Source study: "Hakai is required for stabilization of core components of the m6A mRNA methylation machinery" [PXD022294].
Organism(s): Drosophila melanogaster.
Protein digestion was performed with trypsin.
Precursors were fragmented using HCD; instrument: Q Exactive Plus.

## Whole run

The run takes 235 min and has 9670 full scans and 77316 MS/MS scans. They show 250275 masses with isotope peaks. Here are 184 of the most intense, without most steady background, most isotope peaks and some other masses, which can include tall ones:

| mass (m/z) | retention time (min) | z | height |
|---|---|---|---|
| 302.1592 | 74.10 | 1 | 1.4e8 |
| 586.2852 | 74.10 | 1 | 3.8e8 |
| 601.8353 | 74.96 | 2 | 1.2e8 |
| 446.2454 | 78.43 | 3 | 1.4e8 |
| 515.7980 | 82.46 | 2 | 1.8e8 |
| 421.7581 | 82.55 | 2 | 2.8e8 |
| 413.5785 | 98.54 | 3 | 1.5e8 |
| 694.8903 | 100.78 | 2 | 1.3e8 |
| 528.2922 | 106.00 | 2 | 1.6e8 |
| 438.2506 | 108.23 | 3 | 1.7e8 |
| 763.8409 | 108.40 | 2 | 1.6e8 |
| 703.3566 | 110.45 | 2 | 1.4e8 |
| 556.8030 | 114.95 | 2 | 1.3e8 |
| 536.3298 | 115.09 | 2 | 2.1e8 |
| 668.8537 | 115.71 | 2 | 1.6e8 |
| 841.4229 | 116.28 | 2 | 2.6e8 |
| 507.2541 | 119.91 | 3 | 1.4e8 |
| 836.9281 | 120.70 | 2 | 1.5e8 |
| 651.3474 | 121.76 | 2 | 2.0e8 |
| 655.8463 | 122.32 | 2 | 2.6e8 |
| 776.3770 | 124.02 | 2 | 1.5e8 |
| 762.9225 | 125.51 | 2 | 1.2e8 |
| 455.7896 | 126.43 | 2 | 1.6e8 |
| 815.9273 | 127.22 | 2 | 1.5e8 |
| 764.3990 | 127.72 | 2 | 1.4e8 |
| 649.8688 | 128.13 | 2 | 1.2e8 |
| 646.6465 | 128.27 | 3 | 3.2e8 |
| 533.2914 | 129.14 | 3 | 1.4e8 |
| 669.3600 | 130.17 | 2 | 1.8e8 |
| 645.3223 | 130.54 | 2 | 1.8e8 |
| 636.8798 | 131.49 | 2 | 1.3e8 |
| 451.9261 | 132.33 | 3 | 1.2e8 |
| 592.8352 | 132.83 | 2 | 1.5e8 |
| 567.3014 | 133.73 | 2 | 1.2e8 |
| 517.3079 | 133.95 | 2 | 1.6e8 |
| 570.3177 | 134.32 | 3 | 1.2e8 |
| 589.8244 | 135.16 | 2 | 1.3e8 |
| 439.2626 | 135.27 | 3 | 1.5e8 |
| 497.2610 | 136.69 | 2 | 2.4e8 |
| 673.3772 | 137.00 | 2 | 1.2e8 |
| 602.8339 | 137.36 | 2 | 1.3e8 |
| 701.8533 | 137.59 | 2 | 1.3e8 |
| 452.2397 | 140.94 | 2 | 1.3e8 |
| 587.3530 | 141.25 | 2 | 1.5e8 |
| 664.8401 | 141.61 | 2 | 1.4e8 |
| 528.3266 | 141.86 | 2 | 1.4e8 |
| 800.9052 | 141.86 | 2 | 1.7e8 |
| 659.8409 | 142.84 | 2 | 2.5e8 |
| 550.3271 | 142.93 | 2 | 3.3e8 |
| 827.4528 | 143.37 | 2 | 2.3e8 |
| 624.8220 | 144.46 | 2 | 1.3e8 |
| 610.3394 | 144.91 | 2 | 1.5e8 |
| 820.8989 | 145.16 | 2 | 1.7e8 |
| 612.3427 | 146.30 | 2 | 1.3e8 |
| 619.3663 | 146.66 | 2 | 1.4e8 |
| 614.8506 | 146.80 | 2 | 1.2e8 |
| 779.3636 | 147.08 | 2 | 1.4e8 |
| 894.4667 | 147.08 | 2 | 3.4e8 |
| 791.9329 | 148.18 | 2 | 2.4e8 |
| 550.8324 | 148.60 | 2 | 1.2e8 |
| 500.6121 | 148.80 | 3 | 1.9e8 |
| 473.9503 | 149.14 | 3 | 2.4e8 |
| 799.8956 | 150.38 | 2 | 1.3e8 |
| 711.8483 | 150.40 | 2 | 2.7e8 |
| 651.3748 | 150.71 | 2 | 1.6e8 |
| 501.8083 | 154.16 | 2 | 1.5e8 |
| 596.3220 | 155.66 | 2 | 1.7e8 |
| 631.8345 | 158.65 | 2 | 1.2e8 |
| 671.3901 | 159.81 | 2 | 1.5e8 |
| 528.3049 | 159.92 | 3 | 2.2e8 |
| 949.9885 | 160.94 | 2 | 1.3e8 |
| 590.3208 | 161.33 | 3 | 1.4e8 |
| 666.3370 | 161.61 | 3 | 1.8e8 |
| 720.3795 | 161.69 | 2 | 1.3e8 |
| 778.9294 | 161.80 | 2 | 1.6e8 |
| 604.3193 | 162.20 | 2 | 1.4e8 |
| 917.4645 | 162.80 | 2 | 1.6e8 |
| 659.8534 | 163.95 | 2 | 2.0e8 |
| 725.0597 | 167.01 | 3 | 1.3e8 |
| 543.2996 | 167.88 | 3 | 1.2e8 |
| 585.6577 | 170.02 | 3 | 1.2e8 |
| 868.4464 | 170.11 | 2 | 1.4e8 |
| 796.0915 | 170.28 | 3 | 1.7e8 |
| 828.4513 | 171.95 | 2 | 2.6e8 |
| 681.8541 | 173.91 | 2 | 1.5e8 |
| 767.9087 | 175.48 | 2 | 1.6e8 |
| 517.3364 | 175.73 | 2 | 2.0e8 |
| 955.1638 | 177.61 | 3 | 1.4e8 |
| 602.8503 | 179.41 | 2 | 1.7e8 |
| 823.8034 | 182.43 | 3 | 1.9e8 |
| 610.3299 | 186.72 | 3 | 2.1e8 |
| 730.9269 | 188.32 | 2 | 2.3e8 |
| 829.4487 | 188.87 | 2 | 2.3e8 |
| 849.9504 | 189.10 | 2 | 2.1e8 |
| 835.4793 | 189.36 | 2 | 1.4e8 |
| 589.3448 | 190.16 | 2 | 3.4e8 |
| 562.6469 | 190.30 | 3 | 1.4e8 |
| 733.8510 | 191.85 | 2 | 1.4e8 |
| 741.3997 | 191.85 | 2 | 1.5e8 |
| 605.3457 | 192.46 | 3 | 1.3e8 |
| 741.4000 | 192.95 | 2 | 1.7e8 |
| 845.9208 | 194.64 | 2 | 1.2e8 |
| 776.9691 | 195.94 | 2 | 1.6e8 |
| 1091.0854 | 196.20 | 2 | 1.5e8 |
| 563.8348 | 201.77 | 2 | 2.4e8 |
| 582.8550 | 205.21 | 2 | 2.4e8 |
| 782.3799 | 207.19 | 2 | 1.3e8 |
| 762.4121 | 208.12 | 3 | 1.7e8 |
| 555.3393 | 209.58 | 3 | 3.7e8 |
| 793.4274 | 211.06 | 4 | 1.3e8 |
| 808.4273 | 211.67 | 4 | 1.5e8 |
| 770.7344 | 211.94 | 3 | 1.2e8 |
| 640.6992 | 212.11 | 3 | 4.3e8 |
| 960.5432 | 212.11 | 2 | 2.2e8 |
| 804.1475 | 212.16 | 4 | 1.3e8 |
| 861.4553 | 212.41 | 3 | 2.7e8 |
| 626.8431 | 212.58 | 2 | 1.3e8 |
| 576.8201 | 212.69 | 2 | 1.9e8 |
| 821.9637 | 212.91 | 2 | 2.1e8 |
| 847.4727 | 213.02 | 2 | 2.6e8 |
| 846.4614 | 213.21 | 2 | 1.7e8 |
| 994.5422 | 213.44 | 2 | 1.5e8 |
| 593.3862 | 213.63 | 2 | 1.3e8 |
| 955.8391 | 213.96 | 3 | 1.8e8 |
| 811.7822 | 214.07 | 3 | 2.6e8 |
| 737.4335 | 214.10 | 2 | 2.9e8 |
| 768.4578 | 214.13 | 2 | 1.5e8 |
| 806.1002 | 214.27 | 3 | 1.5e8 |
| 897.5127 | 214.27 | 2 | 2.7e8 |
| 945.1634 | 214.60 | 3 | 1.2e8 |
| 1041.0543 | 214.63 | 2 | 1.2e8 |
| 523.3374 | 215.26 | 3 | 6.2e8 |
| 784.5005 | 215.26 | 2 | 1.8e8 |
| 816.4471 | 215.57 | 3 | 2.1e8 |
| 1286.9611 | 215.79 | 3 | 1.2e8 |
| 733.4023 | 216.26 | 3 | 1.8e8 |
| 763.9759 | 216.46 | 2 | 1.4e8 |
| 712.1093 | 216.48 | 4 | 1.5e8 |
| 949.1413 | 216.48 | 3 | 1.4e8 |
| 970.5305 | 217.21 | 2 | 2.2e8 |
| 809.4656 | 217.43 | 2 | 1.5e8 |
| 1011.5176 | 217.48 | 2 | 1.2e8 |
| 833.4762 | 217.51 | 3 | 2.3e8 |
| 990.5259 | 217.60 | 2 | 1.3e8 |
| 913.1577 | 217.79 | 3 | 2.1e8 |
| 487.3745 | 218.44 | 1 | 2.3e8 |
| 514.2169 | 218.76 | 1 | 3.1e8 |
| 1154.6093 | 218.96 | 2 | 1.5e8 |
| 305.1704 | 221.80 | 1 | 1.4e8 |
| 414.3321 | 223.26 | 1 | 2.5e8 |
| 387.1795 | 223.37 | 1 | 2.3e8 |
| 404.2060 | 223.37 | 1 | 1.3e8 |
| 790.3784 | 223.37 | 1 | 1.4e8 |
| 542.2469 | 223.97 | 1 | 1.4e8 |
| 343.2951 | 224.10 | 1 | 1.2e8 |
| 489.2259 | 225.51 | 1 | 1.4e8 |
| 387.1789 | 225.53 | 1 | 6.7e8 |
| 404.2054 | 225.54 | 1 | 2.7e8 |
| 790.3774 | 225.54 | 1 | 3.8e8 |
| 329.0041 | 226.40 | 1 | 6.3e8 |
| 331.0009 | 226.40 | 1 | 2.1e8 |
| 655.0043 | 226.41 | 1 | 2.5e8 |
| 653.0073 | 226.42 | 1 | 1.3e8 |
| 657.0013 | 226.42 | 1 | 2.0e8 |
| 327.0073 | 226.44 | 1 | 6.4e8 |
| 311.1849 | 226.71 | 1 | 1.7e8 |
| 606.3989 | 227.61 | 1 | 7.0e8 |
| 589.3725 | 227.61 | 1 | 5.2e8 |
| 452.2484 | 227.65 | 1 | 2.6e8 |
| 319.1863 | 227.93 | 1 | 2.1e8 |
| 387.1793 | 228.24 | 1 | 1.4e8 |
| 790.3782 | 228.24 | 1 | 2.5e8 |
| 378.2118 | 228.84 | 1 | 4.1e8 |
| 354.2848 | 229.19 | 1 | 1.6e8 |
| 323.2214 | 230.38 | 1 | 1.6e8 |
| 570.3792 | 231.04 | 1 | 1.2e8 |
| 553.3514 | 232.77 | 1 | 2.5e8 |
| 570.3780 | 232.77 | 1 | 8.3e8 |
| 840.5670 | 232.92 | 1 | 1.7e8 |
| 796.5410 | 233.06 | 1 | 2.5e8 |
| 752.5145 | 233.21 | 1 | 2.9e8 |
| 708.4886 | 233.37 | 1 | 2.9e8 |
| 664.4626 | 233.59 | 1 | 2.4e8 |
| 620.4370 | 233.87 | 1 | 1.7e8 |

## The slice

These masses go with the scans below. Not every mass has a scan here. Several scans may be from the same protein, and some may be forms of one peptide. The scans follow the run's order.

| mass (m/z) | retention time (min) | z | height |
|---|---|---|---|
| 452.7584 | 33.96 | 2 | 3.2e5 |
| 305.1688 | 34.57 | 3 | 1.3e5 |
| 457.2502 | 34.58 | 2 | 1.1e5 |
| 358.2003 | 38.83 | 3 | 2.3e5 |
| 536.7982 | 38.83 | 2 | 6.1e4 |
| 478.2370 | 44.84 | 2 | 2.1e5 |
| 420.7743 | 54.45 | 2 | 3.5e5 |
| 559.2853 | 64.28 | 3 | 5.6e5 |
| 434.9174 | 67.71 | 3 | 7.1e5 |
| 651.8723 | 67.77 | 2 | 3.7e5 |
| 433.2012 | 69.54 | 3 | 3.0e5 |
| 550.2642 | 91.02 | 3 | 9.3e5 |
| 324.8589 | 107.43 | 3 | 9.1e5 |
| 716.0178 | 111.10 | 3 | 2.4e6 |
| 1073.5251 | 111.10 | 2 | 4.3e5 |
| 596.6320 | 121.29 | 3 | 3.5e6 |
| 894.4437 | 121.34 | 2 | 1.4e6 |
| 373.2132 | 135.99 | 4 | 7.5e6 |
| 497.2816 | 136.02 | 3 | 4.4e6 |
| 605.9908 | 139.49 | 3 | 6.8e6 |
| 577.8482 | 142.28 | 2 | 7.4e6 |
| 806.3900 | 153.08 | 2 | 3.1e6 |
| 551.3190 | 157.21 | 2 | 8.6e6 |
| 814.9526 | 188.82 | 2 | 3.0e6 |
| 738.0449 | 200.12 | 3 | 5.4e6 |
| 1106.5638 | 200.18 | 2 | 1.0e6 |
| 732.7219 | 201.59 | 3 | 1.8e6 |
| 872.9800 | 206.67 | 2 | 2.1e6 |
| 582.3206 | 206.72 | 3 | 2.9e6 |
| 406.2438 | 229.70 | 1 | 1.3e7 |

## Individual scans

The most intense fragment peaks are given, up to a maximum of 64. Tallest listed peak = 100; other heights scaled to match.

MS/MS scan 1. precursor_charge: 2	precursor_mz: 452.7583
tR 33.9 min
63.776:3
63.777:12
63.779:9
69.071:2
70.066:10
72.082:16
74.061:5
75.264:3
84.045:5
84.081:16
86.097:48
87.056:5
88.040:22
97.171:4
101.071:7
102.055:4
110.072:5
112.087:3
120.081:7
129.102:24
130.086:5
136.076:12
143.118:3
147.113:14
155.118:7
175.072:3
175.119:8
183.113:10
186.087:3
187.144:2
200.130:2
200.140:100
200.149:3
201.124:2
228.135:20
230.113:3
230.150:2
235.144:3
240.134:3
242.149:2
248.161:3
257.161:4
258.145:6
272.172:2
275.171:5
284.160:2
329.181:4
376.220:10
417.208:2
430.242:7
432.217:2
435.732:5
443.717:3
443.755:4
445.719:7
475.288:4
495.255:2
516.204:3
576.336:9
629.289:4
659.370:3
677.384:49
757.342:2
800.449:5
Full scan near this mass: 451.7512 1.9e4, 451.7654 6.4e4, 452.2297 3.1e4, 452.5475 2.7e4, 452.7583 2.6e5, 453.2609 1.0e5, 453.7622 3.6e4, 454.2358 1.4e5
Peak labels:
  147.113 y1
  275.171 y2
  376.220 y3
  475.288 y4
  576.336 y5
  677.384 y6
  228.135 b2
  329.181 b3
  129.102 y1-18
  130.086 y1-17
  257.161 y2-18
  258.145 y2-17
  659.370 y6-18
  87.056 a1
  200.140 a2
  443.755 parent-18^2+
  183.113 int. TV-18
  201.124 int. TV
  230.113 int. TQ
  72.082 immonium V
  74.061 immonium T
  84.045 immonium Q-17
  84.081 immonium K-17
  86.097 immonium L/I
  101.071 immonium Q
What it could be:
#1 NITTVTQK: very high, 99%
Protein: Neuropathy target esterase sws (sws, Q9U969)

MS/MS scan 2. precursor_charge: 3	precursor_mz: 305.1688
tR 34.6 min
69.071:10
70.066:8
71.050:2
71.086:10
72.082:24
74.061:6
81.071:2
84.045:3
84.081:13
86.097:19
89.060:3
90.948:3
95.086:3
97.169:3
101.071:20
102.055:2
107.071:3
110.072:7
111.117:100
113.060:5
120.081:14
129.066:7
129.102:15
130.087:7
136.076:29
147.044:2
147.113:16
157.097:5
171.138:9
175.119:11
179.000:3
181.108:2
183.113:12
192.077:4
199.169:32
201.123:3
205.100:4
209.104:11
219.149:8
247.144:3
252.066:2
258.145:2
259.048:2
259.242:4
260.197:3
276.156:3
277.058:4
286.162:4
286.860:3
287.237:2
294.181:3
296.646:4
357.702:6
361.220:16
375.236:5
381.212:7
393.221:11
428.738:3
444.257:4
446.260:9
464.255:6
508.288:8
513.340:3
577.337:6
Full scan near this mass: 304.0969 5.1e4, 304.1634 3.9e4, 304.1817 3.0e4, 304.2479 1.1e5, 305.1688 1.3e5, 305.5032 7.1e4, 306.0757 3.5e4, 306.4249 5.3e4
Peak labels:
  147.113 y1
  74.061 y1^2+
  260.197 y2
  464.255 y4
  577.337 y5
  357.702 y6^2+
  393.221 y7^2+
  428.738 y8^2+
  286.162 y8^3+
  129.066 b2
  129.102 y1-18
  130.087 y1-17
  513.340 y5-64
  361.220 y7-64^2+
  101.071 a2
  84.081 immonium K-17
  86.097 immonium L/I
  110.072 immonium H
What it could be:
#1 GAAHIGM(+15.99)LK: very high, 99%
Protein: Neuropathy target esterase sws (sws, Q9U969)

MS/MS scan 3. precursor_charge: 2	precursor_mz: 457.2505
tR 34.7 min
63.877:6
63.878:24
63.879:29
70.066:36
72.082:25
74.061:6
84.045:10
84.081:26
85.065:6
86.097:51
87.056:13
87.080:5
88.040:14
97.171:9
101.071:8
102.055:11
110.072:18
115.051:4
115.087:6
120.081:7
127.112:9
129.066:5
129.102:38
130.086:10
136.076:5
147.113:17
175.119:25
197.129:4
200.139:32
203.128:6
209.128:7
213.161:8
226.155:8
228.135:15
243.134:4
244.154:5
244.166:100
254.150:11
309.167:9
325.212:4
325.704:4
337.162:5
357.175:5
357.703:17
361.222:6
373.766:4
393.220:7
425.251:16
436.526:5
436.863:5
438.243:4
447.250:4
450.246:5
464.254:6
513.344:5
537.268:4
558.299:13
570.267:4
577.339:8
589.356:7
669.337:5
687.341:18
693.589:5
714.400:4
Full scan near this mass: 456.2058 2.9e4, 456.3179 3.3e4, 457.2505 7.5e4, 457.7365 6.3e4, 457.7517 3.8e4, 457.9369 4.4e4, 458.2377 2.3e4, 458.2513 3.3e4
Same neutral mass as scan 2, at another charge and at about the same time. The peaks in common include scan 2's b2, y1, y4, y5, y6^2+ and y7^2+.
Peak labels:
  147.113 y1
  464.254 y4
  577.339 y5
  714.400 y6
  357.703 y6^2+
  393.220 y7^2+
  129.066 b2
  337.162 b4
  450.246 b5
  129.102 y1-18
  130.086 y1-17
  325.704 y6-64^2+
  361.222 y7-64^2+
  101.071 a2
  309.167 a4
  425.251 parent-64^2+
  84.081 immonium K-17
  86.097 immonium L/I
  110.072 immonium H
What it could be:
#1 GAAHIGM(+15.99)LK: very high, 99%
Protein: Neuropathy target esterase sws (sws, Q9U969)

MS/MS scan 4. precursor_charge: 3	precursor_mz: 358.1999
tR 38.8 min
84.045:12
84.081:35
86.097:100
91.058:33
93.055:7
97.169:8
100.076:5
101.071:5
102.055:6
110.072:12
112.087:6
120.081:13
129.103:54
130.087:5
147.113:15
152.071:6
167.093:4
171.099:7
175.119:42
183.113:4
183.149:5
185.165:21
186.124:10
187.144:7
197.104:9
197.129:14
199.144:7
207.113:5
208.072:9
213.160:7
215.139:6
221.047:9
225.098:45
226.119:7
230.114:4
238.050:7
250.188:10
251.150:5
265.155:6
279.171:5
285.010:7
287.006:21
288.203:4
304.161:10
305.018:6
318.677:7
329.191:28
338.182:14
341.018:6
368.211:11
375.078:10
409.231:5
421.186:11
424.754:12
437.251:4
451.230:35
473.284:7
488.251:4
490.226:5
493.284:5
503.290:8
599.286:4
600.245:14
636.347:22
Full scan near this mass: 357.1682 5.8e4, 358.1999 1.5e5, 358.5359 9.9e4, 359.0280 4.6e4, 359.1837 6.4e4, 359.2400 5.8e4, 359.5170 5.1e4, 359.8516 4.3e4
Peak labels:
  175.119 y1
  304.161 y2
  451.230 y3
  226.119 y3^2+
  636.347 y5
  318.677 y5^2+
  368.211 y6^2+
  424.754 y7^2+
  493.284 y8^2+
  329.191 y8^3+
  225.098 b2
  338.182 b3
  437.251 b4
  197.104 a2
  185.165 int. LV-28
  186.124 int. GK
  213.160 int. LV
  251.150 int. HL
  84.045 immonium E-18
  84.081 immonium K-17
  86.097 immonium L/I
  102.055 immonium E
  110.072 immonium H
  112.087 immonium R-17
  120.081 immonium F
What it could be:
#1 SHLVGKFER: very high, 99%
Protein: Neuropathy target esterase sws (sws, Q9U969)

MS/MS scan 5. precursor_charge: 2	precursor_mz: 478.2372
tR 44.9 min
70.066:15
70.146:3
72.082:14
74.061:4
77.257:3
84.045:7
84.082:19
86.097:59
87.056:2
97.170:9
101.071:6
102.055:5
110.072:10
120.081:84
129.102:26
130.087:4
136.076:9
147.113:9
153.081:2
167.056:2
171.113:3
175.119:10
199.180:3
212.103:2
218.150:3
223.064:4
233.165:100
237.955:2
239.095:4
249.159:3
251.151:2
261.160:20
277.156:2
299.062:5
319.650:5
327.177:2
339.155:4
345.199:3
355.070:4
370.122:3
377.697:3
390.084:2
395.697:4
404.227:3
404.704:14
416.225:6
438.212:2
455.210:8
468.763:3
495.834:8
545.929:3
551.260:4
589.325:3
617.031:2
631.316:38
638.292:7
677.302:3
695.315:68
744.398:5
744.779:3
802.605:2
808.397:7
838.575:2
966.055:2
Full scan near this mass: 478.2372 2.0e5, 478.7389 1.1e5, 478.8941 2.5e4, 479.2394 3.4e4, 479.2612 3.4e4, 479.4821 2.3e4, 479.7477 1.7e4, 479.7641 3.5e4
Peak labels:
  175.119 y1
  404.227 y3
  551.260 y4
  638.292 y5
  319.650 y5^2+
  695.315 y6
  808.397 y7
  404.704 y7^2+
  261.160 b2
  631.316 y6-64
  677.302 y6-18
  339.155 y6-18^2+
  744.398 y7-64
  395.697 y7-18^2+
  233.165 a2
  171.113 int. LG
  74.061 immonium T
  84.045 immonium Q-17
  86.097 immonium L/I
  101.071 immonium Q
  120.081 immonium F
What it could be:
#1 FLGSM(+15.99)QTR: very high, 99%
Protein: Neuropathy target esterase sws (sws, Q9U969)

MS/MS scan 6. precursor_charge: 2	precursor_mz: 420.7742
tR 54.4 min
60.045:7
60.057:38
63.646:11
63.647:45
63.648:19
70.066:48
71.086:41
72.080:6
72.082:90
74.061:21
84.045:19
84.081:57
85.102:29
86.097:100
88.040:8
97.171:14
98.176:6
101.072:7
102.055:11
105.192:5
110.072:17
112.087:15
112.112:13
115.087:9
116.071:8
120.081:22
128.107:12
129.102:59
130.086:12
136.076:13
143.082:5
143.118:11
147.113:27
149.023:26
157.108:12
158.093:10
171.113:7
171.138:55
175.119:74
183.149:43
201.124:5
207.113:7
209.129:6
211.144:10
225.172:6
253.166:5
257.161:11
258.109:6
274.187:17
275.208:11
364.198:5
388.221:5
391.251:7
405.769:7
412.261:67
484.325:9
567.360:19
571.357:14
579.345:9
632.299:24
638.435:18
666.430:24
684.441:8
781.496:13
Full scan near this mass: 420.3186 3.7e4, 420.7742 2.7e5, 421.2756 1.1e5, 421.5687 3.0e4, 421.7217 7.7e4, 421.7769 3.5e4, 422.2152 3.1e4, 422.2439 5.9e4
Peak labels:
  175.119 y1
  274.187 y2
  484.325 y4
  571.357 y5
  684.441 y6
  567.360 b5
  666.430 b6
  157.108 y1-18
  158.093 y1-17
  257.161 y2-17
  253.166 b2-17
  638.435 a6
  412.261 parent-17^2+
  60.045 immonium S
  70.066 immonium P
  72.082 immonium V
  86.097 immonium L/I
  112.087 immonium R-17
What it could be:
#1 RLSPLVR: moderate, 80%
Protein: Neuropathy target esterase sws (sws, Q9U969), if the peptide is right

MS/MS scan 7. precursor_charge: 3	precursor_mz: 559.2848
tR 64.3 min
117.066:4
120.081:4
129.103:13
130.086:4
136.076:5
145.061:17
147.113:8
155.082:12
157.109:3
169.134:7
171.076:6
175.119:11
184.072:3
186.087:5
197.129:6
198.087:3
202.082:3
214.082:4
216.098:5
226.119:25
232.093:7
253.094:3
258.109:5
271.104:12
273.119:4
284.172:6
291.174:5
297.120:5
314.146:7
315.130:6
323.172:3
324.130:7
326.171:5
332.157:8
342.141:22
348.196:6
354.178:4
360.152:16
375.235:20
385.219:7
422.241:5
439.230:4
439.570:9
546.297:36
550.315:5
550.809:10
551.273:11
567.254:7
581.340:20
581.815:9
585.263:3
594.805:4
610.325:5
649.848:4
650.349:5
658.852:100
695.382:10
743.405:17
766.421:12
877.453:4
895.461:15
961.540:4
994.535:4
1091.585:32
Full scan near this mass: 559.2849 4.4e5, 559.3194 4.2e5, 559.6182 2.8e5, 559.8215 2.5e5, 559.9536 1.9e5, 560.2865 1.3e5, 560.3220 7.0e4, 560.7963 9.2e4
Peak labels:
  147.113 y1
  284.172 y2
  385.219 y3
  581.340 y5
  291.174 y5^2+
  695.382 y6
  348.196 y6^2+
  766.421 y7
  895.461 y8
  994.535 y9
  1091.585 y10
  546.297 y10^2+
  581.815 y11^2+
  610.325 y12^2+
  658.852 y13^2+
  145.061 b2
  232.093 b3
  360.152 b5
  585.263 b8
  129.103 y1-18
  130.086 y1-17
  877.453 y8-18
  439.230 y8-18^2+
  649.848 y13-18^2+
  214.082 b3-18
  271.104 b4-18
  342.141 b5-18
  567.254 b8-18
  117.066 a2
  332.157 a5
  155.082 int. PG
  169.134 int. PV-28
  184.072 int. GSG-18
  186.087 int. AN
  197.129 int. PV
  198.087 int. SGA-18
  202.082 int. GSG
  216.098 int. SGA
  226.119 int. GAP
  273.119 int. GSGA
  297.120 int. EAN-18
  315.130 int. EAN
  323.172 int. PGAP
  326.171 int. PVE
  422.241 int. PGAPV
  650.349 y13-18^2+ 13C
What it could be:
#1 SGSGAPGAPVEANPVTHK: very high, 99%
Protein: Neuropathy target esterase sws (sws, Q9U969)

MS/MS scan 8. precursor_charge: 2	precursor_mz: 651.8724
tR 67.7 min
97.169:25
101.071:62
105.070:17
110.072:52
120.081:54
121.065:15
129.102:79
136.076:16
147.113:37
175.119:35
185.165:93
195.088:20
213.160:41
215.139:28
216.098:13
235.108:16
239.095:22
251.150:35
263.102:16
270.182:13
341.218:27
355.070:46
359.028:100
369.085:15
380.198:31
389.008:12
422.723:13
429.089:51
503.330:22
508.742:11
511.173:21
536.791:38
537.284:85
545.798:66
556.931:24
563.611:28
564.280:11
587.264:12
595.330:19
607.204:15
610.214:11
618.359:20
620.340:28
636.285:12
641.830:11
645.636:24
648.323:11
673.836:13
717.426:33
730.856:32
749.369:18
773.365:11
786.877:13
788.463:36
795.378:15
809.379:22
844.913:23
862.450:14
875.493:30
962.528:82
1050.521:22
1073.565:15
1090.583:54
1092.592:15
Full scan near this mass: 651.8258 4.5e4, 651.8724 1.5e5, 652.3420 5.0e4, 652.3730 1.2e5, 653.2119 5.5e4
Peak labels:
  147.113 y1
  503.330 y4
  618.359 y5
  717.426 y6
  788.463 y7
  875.493 y8
  962.528 y9
  1090.583 y10
  545.798 y10^2+
  595.330 y11^2+
  213.160 b2
  341.218 b3
  129.102 y1-18
  1073.565 y10-17
  536.791 y10-18^2+
  537.284 y10-17^2+
  185.165 a2
  101.071 immonium Q
What it could be:
#1 LVQSSAVDSLRK: very high, 99%
Protein: Neuropathy target esterase sws (sws, Q9U969)

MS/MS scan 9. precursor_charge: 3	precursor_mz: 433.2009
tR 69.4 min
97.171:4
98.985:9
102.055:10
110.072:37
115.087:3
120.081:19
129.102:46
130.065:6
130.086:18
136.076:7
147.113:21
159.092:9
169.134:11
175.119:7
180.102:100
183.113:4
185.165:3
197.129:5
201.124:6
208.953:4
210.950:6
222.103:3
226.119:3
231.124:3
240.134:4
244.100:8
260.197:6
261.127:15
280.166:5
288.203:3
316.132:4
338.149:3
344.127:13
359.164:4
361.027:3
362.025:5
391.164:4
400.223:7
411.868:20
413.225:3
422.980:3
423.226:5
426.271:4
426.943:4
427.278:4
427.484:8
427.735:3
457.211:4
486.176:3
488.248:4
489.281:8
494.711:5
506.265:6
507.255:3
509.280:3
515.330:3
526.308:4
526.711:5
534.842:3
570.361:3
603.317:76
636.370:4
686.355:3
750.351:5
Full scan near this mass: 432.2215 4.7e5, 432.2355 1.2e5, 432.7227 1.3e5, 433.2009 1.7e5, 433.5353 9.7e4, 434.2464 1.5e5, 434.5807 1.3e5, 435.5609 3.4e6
Peak labels:
  147.113 y1
  489.281 y4
  507.255 y8^2+
  486.176 b4
  526.711 b8^2+
  129.102 y1-18
  130.086 y1-17
  411.868 parent-64^3+
  110.072 immonium H
  159.092 immonium W
What it could be:
#1 HM(+15.99)SNWHWGVK: very high, 99%
Protein: Neuropathy target esterase sws (sws, Q9U969)

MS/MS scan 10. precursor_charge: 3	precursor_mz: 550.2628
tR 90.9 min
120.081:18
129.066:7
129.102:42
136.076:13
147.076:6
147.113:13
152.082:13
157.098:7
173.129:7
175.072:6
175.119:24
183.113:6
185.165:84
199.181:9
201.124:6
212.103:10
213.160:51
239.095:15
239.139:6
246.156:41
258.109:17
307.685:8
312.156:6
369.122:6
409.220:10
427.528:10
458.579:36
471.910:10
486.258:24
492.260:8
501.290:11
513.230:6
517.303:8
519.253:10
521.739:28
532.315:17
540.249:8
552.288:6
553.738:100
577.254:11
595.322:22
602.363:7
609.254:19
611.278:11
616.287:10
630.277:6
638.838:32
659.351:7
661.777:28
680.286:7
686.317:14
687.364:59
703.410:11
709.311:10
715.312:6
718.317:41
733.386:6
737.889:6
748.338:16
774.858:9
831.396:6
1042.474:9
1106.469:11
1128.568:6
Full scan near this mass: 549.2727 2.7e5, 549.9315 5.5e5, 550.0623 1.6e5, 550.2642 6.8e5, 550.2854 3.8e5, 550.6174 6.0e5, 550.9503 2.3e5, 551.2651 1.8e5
Peak labels:
  175.119 y1
  409.220 y3
  611.278 y5
  748.338 y6
  1106.469 y9
  553.738 y9^2+
  661.777 y11^2+
  718.317 y12^2+
  774.858 y13^2+
  213.160 b2
  519.253 b9^2+
  1042.474 y9-64
  521.739 y9-64^2+
  609.254 y10-18^2+
  686.317 y12-64^2+
  709.311 y12-18^2+
  185.165 a2
  173.129 int. LS-28
  183.113 int. LS-18
  201.124 int. LS
  212.103 int. PN
  120.081 immonium F
What it could be:
#1 VLLSEPNM(+15.99)HSDFSR selected as M+1: high, 90%
Protein: Neuropathy target esterase sws (sws, Q9U969)

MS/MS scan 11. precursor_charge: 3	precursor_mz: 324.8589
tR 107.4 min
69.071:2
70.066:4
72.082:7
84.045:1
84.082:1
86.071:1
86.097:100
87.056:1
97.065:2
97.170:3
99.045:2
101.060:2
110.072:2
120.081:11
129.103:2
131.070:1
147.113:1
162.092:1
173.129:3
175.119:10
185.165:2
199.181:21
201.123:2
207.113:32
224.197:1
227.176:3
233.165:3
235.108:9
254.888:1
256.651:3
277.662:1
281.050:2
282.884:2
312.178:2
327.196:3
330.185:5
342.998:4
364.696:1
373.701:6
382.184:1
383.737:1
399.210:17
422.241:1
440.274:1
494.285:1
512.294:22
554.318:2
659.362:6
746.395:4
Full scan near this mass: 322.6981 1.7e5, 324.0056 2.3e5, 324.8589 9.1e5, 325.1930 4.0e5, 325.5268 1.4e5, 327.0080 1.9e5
Peak labels:
  175.119 y1
  312.178 y2
  399.210 y3
  512.294 y4
  256.651 y4^2+
  659.362 y5
  330.185 y5^2+
  746.395 y6
  373.701 y6^2+
  227.176 b2
  382.184 y3-17
  494.285 y4-18
  364.696 y6-18^2+
  199.181 a2
  173.129 int. IS-28
  201.123 int. IS
  207.113 int. SF-28
  235.108 int. SF
  86.097 immonium L/I
  110.072 immonium H
  120.081 immonium F
What it could be:
#1 LISFLSHR: very high, 99%
Protein: Neuropathy target esterase sws (sws, Q9U969)

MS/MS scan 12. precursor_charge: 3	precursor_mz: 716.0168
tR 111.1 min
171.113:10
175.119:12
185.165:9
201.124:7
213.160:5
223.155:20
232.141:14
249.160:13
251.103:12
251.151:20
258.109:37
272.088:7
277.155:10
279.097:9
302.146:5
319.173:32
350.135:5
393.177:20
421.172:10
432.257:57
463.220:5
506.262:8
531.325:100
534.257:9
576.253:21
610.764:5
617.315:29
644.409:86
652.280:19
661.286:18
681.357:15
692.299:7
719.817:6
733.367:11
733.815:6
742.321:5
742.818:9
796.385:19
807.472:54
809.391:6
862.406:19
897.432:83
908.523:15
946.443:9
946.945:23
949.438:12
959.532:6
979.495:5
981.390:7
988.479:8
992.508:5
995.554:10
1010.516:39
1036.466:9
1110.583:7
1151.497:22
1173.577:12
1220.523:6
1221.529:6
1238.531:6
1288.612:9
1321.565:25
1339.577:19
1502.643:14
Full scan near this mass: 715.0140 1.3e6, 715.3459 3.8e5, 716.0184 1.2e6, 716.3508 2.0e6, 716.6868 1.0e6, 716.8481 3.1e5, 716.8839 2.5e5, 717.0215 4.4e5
Peak labels:
  175.119 y1
  232.141 y2
  319.173 y3
  432.257 y4
  531.325 y5
  644.409 y6
  807.472 y7
  908.523 y8
  995.554 y9
  1110.583 y10
  988.479 y17^2+
  171.113 b2
  733.367 b6
  862.406 b7
  949.438 b8
  1036.466 b9
  1151.497 b10
  576.253 b10^2+
  1238.531 b11
  1339.577 b12
  1502.643 b13
  302.146 y3-17
  1220.523 b11-18
  610.764 b11-18^2+
  1321.565 b12-18
  661.286 b12-18^2+
  742.818 b13-18^2+
  185.165 int. IV-28
  201.124 int. LS
  213.160 int. IV
  249.160 int. YI-28
  277.155 int. YI
  1221.529 b11-18 13C
What it could be:
#1 AVYRQDESSDSTYIVLSGR: very high, 99%
Protein: Neuropathy target esterase sws (sws, Q9U969)

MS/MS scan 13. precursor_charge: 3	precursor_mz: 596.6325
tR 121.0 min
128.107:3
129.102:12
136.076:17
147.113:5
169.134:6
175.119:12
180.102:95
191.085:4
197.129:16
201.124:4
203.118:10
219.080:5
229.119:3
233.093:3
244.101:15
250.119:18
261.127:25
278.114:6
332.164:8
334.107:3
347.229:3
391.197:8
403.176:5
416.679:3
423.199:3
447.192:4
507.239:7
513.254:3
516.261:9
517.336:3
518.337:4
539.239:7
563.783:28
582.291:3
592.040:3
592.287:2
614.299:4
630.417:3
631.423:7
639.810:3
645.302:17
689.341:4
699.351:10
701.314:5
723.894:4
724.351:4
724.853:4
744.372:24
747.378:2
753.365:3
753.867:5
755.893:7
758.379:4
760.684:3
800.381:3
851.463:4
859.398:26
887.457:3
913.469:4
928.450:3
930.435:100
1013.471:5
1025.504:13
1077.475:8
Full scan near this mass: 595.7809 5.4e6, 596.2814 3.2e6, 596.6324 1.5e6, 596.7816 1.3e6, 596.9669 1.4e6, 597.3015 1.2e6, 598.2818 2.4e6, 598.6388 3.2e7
Peak labels:
  175.119 y1
  701.314 y5
  800.381 y6
  913.469 y7
  614.299 y10^2+
  699.351 y12^2+
  755.893 y13^2+
  278.114 b2
  391.197 b3
  723.894 y13-64^2+
  747.378 y13-17^2+
  250.119 a2
  136.076 immonium Y
What it could be:
#1 NYLGLNAELVQNHM(+15.99)R: very high, 99%
Protein: Neuropathy target esterase sws (sws, Q9U969)
Probably mixed in: LM(+15.99)ADVELC(+125.05)R [z=2] - b2 261.127, b3 332.164, y2 403.176, b4 447.192, y3 516.261, y4 645.302, y5 744.372, y6 859.398, y7 930.435, y8 1077.475

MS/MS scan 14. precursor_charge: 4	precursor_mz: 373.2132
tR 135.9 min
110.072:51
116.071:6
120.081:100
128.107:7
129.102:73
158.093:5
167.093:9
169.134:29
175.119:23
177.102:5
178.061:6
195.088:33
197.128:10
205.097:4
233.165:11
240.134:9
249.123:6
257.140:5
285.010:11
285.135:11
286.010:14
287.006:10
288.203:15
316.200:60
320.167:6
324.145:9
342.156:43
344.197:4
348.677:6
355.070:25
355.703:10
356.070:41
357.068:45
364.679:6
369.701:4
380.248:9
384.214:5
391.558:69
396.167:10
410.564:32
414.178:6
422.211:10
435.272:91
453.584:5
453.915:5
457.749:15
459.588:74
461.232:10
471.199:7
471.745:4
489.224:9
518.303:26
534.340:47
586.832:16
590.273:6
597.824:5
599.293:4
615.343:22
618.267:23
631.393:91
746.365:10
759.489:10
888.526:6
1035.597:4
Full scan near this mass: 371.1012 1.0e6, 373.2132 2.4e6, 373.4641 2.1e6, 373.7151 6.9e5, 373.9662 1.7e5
Peak labels:
  175.119 y1
  288.203 y2
  435.272 y3
  534.340 y4
  631.393 y5
  316.200 y5^2+
  759.489 y6
  380.248 y6^2+
  888.526 y7
  1035.597 y8
  518.303 y8^2+
  586.832 y9^2+
  391.558 y9^3+
  615.343 y10^2+
  410.564 y10^3+
  459.588 y11^3+
  158.093 y1-17
  233.165 a2
  167.093 int. GH-28
  169.134 int. PV-28
  177.102 int. FG-28
  195.088 int. GH
  197.128 int. PV
  205.097 int. FG
  257.140 int. HF-28
  285.135 int. HF
  342.156 int. FGH
  344.197 int. PVF
  396.167 int. HFE-18
  414.178 int. HFE
  471.199 int. GHFE
  489.224 int. FGHF
  110.072 immonium H
  120.081 immonium F
What it could be:
#1 IFGHFEKPVFLR: very high, 99%
Protein: Neuropathy target esterase sws (sws, Q9U969)

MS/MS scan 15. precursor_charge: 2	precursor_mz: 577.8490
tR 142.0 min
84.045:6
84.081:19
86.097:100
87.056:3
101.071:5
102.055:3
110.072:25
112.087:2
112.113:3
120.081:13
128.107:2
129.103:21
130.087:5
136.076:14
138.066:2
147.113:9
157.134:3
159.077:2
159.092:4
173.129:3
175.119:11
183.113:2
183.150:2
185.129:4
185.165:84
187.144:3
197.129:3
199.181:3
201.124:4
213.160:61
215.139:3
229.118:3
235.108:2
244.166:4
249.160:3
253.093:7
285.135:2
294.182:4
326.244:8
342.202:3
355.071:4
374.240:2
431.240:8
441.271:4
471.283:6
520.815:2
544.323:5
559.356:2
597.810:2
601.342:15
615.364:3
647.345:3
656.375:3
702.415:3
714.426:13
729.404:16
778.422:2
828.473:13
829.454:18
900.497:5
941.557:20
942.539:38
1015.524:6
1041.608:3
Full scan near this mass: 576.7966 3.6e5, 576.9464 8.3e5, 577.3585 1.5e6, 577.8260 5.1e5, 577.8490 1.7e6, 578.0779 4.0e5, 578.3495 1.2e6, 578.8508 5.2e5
Peak labels:
  175.119 y1
  544.323 y5
  601.342 y6
  714.426 y7
  829.454 y8
  942.539 y9
  1041.608 y10
  213.160 b2
  326.244 b3
  441.271 b4
  185.165 a2
  201.124 int. LD-28
  229.118 int. LD
  342.202 int. LDL
  86.097 immonium L/I
  87.056 immonium N
  112.087 immonium R-17
What it could be:
#1 IVLDLGNGVVR: very high, 99%
Protein: Neuropathy target esterase sws (sws, Q9U969)

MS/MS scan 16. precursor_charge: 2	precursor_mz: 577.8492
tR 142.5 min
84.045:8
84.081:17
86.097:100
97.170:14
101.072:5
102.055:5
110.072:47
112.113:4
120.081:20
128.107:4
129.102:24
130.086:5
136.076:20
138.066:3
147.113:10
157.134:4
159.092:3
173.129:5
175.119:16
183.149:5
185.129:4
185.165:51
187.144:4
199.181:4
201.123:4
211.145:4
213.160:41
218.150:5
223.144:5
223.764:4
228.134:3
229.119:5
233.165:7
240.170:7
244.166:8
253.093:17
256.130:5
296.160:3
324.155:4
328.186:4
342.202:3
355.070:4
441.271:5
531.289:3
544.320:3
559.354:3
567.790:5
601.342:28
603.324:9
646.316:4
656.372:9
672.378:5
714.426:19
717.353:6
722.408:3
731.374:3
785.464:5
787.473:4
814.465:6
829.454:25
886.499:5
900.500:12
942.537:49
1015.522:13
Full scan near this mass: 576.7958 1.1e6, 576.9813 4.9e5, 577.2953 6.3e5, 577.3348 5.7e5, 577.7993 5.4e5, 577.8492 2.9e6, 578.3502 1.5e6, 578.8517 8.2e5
The same precursor as scan 15 and at about the same time. Recurring here: scan 15's b2, b4, y1, y5, y6, y7, y8 and y9.
Peak labels:
  175.119 y1
  544.320 y5
  601.342 y6
  714.426 y7
  829.454 y8
  942.537 y9
  213.160 b2
  441.271 b4
  185.165 a2
  201.123 int. LD-28
  229.119 int. LD
  328.186 int. VLD
  342.202 int. LDL
  86.097 immonium L/I
What it could be:
#1 IVLDLGNGVVR: very high, 99%
Protein: Neuropathy target esterase sws (sws, Q9U969)

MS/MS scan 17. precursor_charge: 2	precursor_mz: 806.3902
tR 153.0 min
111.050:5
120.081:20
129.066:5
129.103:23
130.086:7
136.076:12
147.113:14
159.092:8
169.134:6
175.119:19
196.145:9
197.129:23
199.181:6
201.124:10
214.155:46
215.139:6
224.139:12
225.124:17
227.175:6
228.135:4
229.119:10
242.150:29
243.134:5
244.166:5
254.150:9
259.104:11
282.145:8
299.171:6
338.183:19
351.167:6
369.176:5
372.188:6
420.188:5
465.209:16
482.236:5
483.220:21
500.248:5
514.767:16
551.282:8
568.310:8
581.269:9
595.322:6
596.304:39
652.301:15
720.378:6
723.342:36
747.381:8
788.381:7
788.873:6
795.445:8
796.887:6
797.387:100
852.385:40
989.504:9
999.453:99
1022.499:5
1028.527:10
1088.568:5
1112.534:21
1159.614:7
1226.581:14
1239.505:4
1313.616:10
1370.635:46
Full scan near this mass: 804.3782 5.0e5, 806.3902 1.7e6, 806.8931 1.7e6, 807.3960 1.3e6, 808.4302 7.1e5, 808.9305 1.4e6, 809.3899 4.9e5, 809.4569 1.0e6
Peak labels:
  175.119 y1
  338.183 y2
  581.269 y4
  652.301 y5
  723.342 y6
  852.385 y7
  999.453 y8
  1112.534 y9
  1226.581 y10
  1313.616 y11
  1370.635 y12
  242.150 b2
  299.171 b3
  500.248 b5
  224.139 b2-18
  225.124 b2-17
  282.145 b3-17
  369.176 b4-17
  482.236 b5-18
  483.220 b5-17
  595.322 b6-18
  596.304 b6-17
  214.155 a2
  797.387 parent-18^2+
  228.135 int. NI
  259.104 int. GSN
  372.188 int. LGSN
  120.081 immonium F
  136.076 immonium Y
What it could be:
#1 QLGSNIFEAANEYR: very high, 99%
Protein: Neuropathy target esterase sws (sws, Q9U969)

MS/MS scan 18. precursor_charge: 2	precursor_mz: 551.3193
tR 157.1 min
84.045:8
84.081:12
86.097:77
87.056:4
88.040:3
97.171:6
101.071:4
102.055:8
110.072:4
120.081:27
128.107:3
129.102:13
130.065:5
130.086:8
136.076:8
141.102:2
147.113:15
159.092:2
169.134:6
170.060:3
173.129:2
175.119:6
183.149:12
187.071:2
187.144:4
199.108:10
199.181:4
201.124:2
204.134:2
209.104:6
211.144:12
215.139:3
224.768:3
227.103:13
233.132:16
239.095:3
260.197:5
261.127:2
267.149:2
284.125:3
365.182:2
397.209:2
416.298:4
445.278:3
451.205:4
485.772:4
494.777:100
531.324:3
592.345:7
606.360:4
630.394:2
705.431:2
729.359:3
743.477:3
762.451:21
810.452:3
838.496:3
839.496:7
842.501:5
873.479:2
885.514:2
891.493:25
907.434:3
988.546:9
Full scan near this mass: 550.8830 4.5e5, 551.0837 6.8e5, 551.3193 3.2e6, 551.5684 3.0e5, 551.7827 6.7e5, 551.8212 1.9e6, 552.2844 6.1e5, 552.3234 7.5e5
Peak labels:
  147.113 y1
  260.197 y2
  445.278 y4
  592.345 y5
  705.431 y6
  762.451 y7
  891.493 y8
  988.546 y9
  494.777 y9^2+
  211.144 b2
  397.209 b4
  129.102 y1-18
  130.086 y1-17
  873.479 y8-18
  485.772 y9-18^2+
  183.149 a2
  187.071 int. EG
  199.108 int. PE-28
  227.103 int. PE
  284.125 int. PEG
  84.045 immonium E-18
  84.081 immonium K-17
  86.097 immonium L/I
  87.056 immonium N
  102.055 immonium E
  120.081 immonium F
What it could be:
#1 LPEGLFNAIK: very high, 99%
Protein: Neuropathy target esterase sws (sws, Q9U969)

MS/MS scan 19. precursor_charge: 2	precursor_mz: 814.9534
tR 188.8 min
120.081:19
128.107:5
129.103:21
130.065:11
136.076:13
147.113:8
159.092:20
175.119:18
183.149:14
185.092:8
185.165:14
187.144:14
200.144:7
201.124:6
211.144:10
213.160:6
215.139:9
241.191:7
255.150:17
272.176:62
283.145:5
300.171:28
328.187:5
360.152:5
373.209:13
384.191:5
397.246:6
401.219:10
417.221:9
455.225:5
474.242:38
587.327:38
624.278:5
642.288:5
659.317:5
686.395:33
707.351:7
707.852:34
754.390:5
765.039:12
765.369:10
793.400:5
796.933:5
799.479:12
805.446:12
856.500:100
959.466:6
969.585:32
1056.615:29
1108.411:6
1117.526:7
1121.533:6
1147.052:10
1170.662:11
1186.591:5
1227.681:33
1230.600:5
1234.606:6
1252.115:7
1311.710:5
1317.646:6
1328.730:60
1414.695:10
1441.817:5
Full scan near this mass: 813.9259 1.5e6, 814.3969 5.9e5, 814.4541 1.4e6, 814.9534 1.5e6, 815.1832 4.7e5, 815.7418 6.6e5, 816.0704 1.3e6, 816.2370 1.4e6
Peak labels:
  175.119 y1
  417.221 y5
  474.242 y6
  587.327 y7
  686.395 y8
  799.479 y9
  856.500 y10
  969.585 y11
  1056.615 y12
  1170.662 y13
  1227.681 y14
  1328.730 y15
  1441.817 y16
  300.171 b2
  401.219 b3
  659.317 b6
  1311.710 y15-17
  642.288 b6-17
  754.390 b7-18
  272.176 a2
  805.446 parent-18^2+
  185.165 int. LV-28
  187.144 int. LT-28
  201.124 int. SI
  213.160 int. LV
  215.139 int. LT
  360.152 int. TGNS
  159.092 immonium W
What it could be:
#1 WLTGNSIGLVLGGGGAR selected as M+1: very high, 99%
Protein: Neuropathy target esterase sws (sws, Q9U969)

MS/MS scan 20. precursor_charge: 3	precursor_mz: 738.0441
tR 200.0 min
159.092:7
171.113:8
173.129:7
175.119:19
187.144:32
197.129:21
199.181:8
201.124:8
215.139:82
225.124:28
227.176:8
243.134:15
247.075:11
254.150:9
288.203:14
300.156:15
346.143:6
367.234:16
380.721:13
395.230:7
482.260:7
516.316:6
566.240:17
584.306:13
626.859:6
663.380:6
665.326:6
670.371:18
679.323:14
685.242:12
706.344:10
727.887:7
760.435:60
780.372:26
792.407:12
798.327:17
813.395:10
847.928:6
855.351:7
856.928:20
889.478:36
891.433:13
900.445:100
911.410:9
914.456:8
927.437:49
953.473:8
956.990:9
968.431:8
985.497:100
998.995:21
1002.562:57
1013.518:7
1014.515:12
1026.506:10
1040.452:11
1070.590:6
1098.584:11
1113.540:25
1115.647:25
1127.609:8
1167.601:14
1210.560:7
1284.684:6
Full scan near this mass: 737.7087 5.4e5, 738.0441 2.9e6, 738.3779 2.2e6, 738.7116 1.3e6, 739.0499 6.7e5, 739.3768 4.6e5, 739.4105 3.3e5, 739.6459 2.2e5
Peak labels:
  175.119 y1
  288.203 y2
  516.316 y4
  663.380 y5
  760.435 y6
  380.721 y6^2+
  889.478 y7
  1002.562 y8
  1115.647 y9
  626.859 y10^2+
  670.371 y11^2+
  727.887 y12^2+
  792.407 y13^2+
  856.928 y14^2+
  900.445 y15^2+
  956.990 y16^2+
  985.497 y17^2+
  243.134 b2
  300.156 b3
  1210.560 b11
  847.928 y14-18^2+
  891.433 y15-18^2+
  225.124 b2-18
  395.230 b4-18
  482.260 b5-18
  215.139 a2
  171.113 int. LG
  173.129 int. LS-28
  199.181 int. II-28
  201.124 int. LS
  227.176 int. II
What it could be:
#1 ELGLSEEDSHIIEPFVELR: very high, 99%
Protein: Neuropathy target esterase sws (sws, Q9U969)

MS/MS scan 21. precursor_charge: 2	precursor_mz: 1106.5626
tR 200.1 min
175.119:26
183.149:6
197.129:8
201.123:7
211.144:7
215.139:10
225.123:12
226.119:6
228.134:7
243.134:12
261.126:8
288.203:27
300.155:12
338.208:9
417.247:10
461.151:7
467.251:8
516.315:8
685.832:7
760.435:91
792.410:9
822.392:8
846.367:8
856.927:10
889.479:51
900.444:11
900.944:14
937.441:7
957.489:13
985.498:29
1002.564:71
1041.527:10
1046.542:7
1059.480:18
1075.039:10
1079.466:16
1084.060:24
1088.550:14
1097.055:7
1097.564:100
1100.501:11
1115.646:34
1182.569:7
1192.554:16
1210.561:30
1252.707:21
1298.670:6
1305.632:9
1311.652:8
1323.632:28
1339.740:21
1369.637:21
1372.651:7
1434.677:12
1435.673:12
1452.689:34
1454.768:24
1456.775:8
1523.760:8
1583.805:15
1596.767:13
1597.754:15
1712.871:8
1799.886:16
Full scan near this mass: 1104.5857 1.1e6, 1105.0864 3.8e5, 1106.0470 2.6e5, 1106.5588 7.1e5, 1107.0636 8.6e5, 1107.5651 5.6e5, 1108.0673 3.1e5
The same neutral mass as scan 20, at another charge and at about the same time. Recurring here: scan 20's y6, y7, y8, y9, y13^2+, y14^2+, y15^2+ and y17^2+.
Peak labels:
  175.119 y1
  288.203 y2
  417.247 y3
  516.315 y4
  760.435 y6
  889.479 y7
  1002.564 y8
  1115.646 y9
  1252.707 y10
  1339.740 y11
  1454.768 y12
  1583.805 y13
  792.410 y13^2+
  856.927 y14^2+
  1799.886 y15
  900.444 y15^2+
  985.498 y17^2+
  243.134 b2
  300.155 b3
  1210.561 b11
  1452.689 b13
  225.123 b2-18
  1079.466 b10-18
  1192.554 b11-18
  1305.632 b12-18
  1434.677 b13-18
  215.139 a2
  1182.569 a11
  1097.564 parent-18^2+
  201.123 int. LS
  461.151 int. SEED
  900.944 y15^2+ 13C
  1435.673 b13-18 13C
What it could be:
#1 ELGLSEEDSHIIEPFVELR: very high, 99%
Protein: Neuropathy target esterase sws (sws, Q9U969)

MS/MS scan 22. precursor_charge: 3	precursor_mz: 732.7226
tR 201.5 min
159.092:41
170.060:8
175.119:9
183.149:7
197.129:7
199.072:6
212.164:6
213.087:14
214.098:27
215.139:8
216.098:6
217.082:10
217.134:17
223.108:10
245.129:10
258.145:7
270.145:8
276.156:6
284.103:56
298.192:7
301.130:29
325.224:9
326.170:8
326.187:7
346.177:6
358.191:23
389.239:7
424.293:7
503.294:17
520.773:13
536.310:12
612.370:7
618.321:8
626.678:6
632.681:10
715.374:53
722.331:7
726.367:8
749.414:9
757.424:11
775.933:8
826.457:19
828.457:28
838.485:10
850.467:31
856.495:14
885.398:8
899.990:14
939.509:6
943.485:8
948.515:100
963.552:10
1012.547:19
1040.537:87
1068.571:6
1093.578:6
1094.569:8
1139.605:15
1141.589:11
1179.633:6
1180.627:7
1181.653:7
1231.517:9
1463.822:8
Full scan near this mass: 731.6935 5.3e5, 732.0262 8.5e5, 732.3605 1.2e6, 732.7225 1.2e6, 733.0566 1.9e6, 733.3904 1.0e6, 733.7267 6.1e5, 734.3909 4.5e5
Peak labels:
  175.119 y1
  503.294 y4
  618.321 y5
  715.374 y6
  358.191 y6^2+
  828.457 y7
  943.485 y8
  1040.537 y9
  520.773 y9^2+
  1139.605 y10
  1463.822 y13
  775.933 y14^2+
  826.457 y15^2+
  899.990 y16^2+
  948.515 y17^2+
  632.681 y17^3+
  301.130 b2
  939.509 y17-18^2+
  284.103 b2-17
  197.129 int. PV
  213.087 int. PD
  216.098 int. QS
  217.134 int. PF-28
  245.129 int. PF
  325.224 int. PVK
  326.170 int. PDL
  346.177 int. PFT
  424.293 int. PVKV
  159.092 immonium W
What it could be:
#1 WNPFTSPVKVPDLPDIQSR: very high, 99%
Protein: Neuropathy target esterase sws (sws, Q9U969)

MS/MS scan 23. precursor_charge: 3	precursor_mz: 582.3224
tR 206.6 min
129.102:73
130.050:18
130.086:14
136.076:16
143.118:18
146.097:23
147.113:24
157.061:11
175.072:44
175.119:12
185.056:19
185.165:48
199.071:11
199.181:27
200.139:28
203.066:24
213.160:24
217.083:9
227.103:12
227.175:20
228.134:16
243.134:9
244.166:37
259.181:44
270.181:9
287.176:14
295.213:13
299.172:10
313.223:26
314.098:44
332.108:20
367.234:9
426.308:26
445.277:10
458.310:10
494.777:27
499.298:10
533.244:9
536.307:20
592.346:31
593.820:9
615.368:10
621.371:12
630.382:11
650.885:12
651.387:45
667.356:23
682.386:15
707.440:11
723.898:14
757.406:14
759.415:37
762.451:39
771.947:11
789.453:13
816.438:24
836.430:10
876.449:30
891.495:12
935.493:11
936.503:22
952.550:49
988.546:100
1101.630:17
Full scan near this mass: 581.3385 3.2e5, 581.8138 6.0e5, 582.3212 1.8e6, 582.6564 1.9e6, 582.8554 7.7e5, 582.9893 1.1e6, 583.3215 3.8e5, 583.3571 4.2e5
Compared with scan 18, the neutral mass is about 643.32 Da heavier. Recurring here: that scan's y1, y4, y5, y7, y8, y9 and y9^2+.
Peak labels:
  147.113 y1
  445.277 y4
  592.346 y5
  762.451 y7
  891.495 y8
  988.546 y9
  494.777 y9^2+
  1101.630 y10
  615.368 y11^2+
  650.885 y12^2+
  771.947 y14^2+
  203.066 b2
  332.108 b3
  757.406 b7
  129.102 y1-18
  130.086 y1-17
  313.223 y3-18
  185.056 b2-18
  314.098 b3-18
  175.072 a2
  299.172 int. NAI
  426.308 int. LAKL
What it could be:
#1 DSELAKLPEGLFNAIK: very high, 99%
Protein: Neuropathy target esterase sws (sws, Q9U969)

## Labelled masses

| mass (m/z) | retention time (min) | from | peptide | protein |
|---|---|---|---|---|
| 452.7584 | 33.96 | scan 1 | NITTVTQK | sws |
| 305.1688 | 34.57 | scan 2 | GAAHIGM(+15.99)LK | sws |
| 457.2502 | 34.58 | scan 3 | GAAHIGM(+15.99)LK | sws |
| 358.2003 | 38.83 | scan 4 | SHLVGKFER | sws |
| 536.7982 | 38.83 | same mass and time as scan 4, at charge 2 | SHLVGKFER | sws |
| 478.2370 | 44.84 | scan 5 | FLGSM(+15.99)QTR | sws |
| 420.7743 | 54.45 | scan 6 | RLSPLVR (uncertain) | sws, if the peptide is right |
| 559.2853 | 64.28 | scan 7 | SGSGAPGAPVEANPVTHK | sws |
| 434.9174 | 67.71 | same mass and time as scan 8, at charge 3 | LVQSSAVDSLRK | sws |
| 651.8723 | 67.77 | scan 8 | LVQSSAVDSLRK | sws |
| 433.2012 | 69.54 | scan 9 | HM(+15.99)SNWHWGVK | sws |
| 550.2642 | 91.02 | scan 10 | VLLSEPNM(+15.99)HSDFSR selected as M+1 | sws |
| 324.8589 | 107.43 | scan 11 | LISFLSHR | sws |
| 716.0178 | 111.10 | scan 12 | AVYRQDESSDSTYIVLSGR | sws |
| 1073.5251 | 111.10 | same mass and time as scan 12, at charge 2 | AVYRQDESSDSTYIVLSGR | sws |
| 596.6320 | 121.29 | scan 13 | NYLGLNAELVQNHM(+15.99)R | sws |
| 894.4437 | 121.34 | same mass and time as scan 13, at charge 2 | NYLGLNAELVQNHM(+15.99)R | sws |
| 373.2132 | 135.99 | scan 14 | IFGHFEKPVFLR | sws |
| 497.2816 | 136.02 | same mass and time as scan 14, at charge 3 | IFGHFEKPVFLR | sws |
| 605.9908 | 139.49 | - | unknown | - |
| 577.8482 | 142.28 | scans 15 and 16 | IVLDLGNGVVR | sws |
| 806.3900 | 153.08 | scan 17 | QLGSNIFEAANEYR | sws |
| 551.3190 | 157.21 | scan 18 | LPEGLFNAIK | sws |
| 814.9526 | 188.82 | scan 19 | WLTGNSIGLVLGGGGAR selected as M+1 | sws |
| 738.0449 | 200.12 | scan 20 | ELGLSEEDSHIIEPFVELR | sws |
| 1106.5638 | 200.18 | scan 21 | ELGLSEEDSHIIEPFVELR | sws |
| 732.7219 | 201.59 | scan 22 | WNPFTSPVKVPDLPDIQSR | sws |
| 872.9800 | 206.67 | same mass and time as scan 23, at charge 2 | DSELAKLPEGLFNAIK | sws |
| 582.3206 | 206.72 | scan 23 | DSELAKLPEGLFNAIK | sws |
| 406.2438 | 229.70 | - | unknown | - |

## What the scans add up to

- Scans 1, 2, 3, 4, 5, 7, 8, 9, 10, 11, 12, 13, 14, 15, 16, 17, 18, 19, 20, 21, 22 and 23: 19 peptides of Neuropathy target esterase sws (sws, Q9U969). These scans cover residues 174-185, 312-326, 470-500, 598-608, 631-649, 693-708, 718-751, 794-807, 853-861, 927-940, 944-969, 999-1006, 1155-1173 and 1358-1367 of its 1425 residues. Scan 6 may belong here too.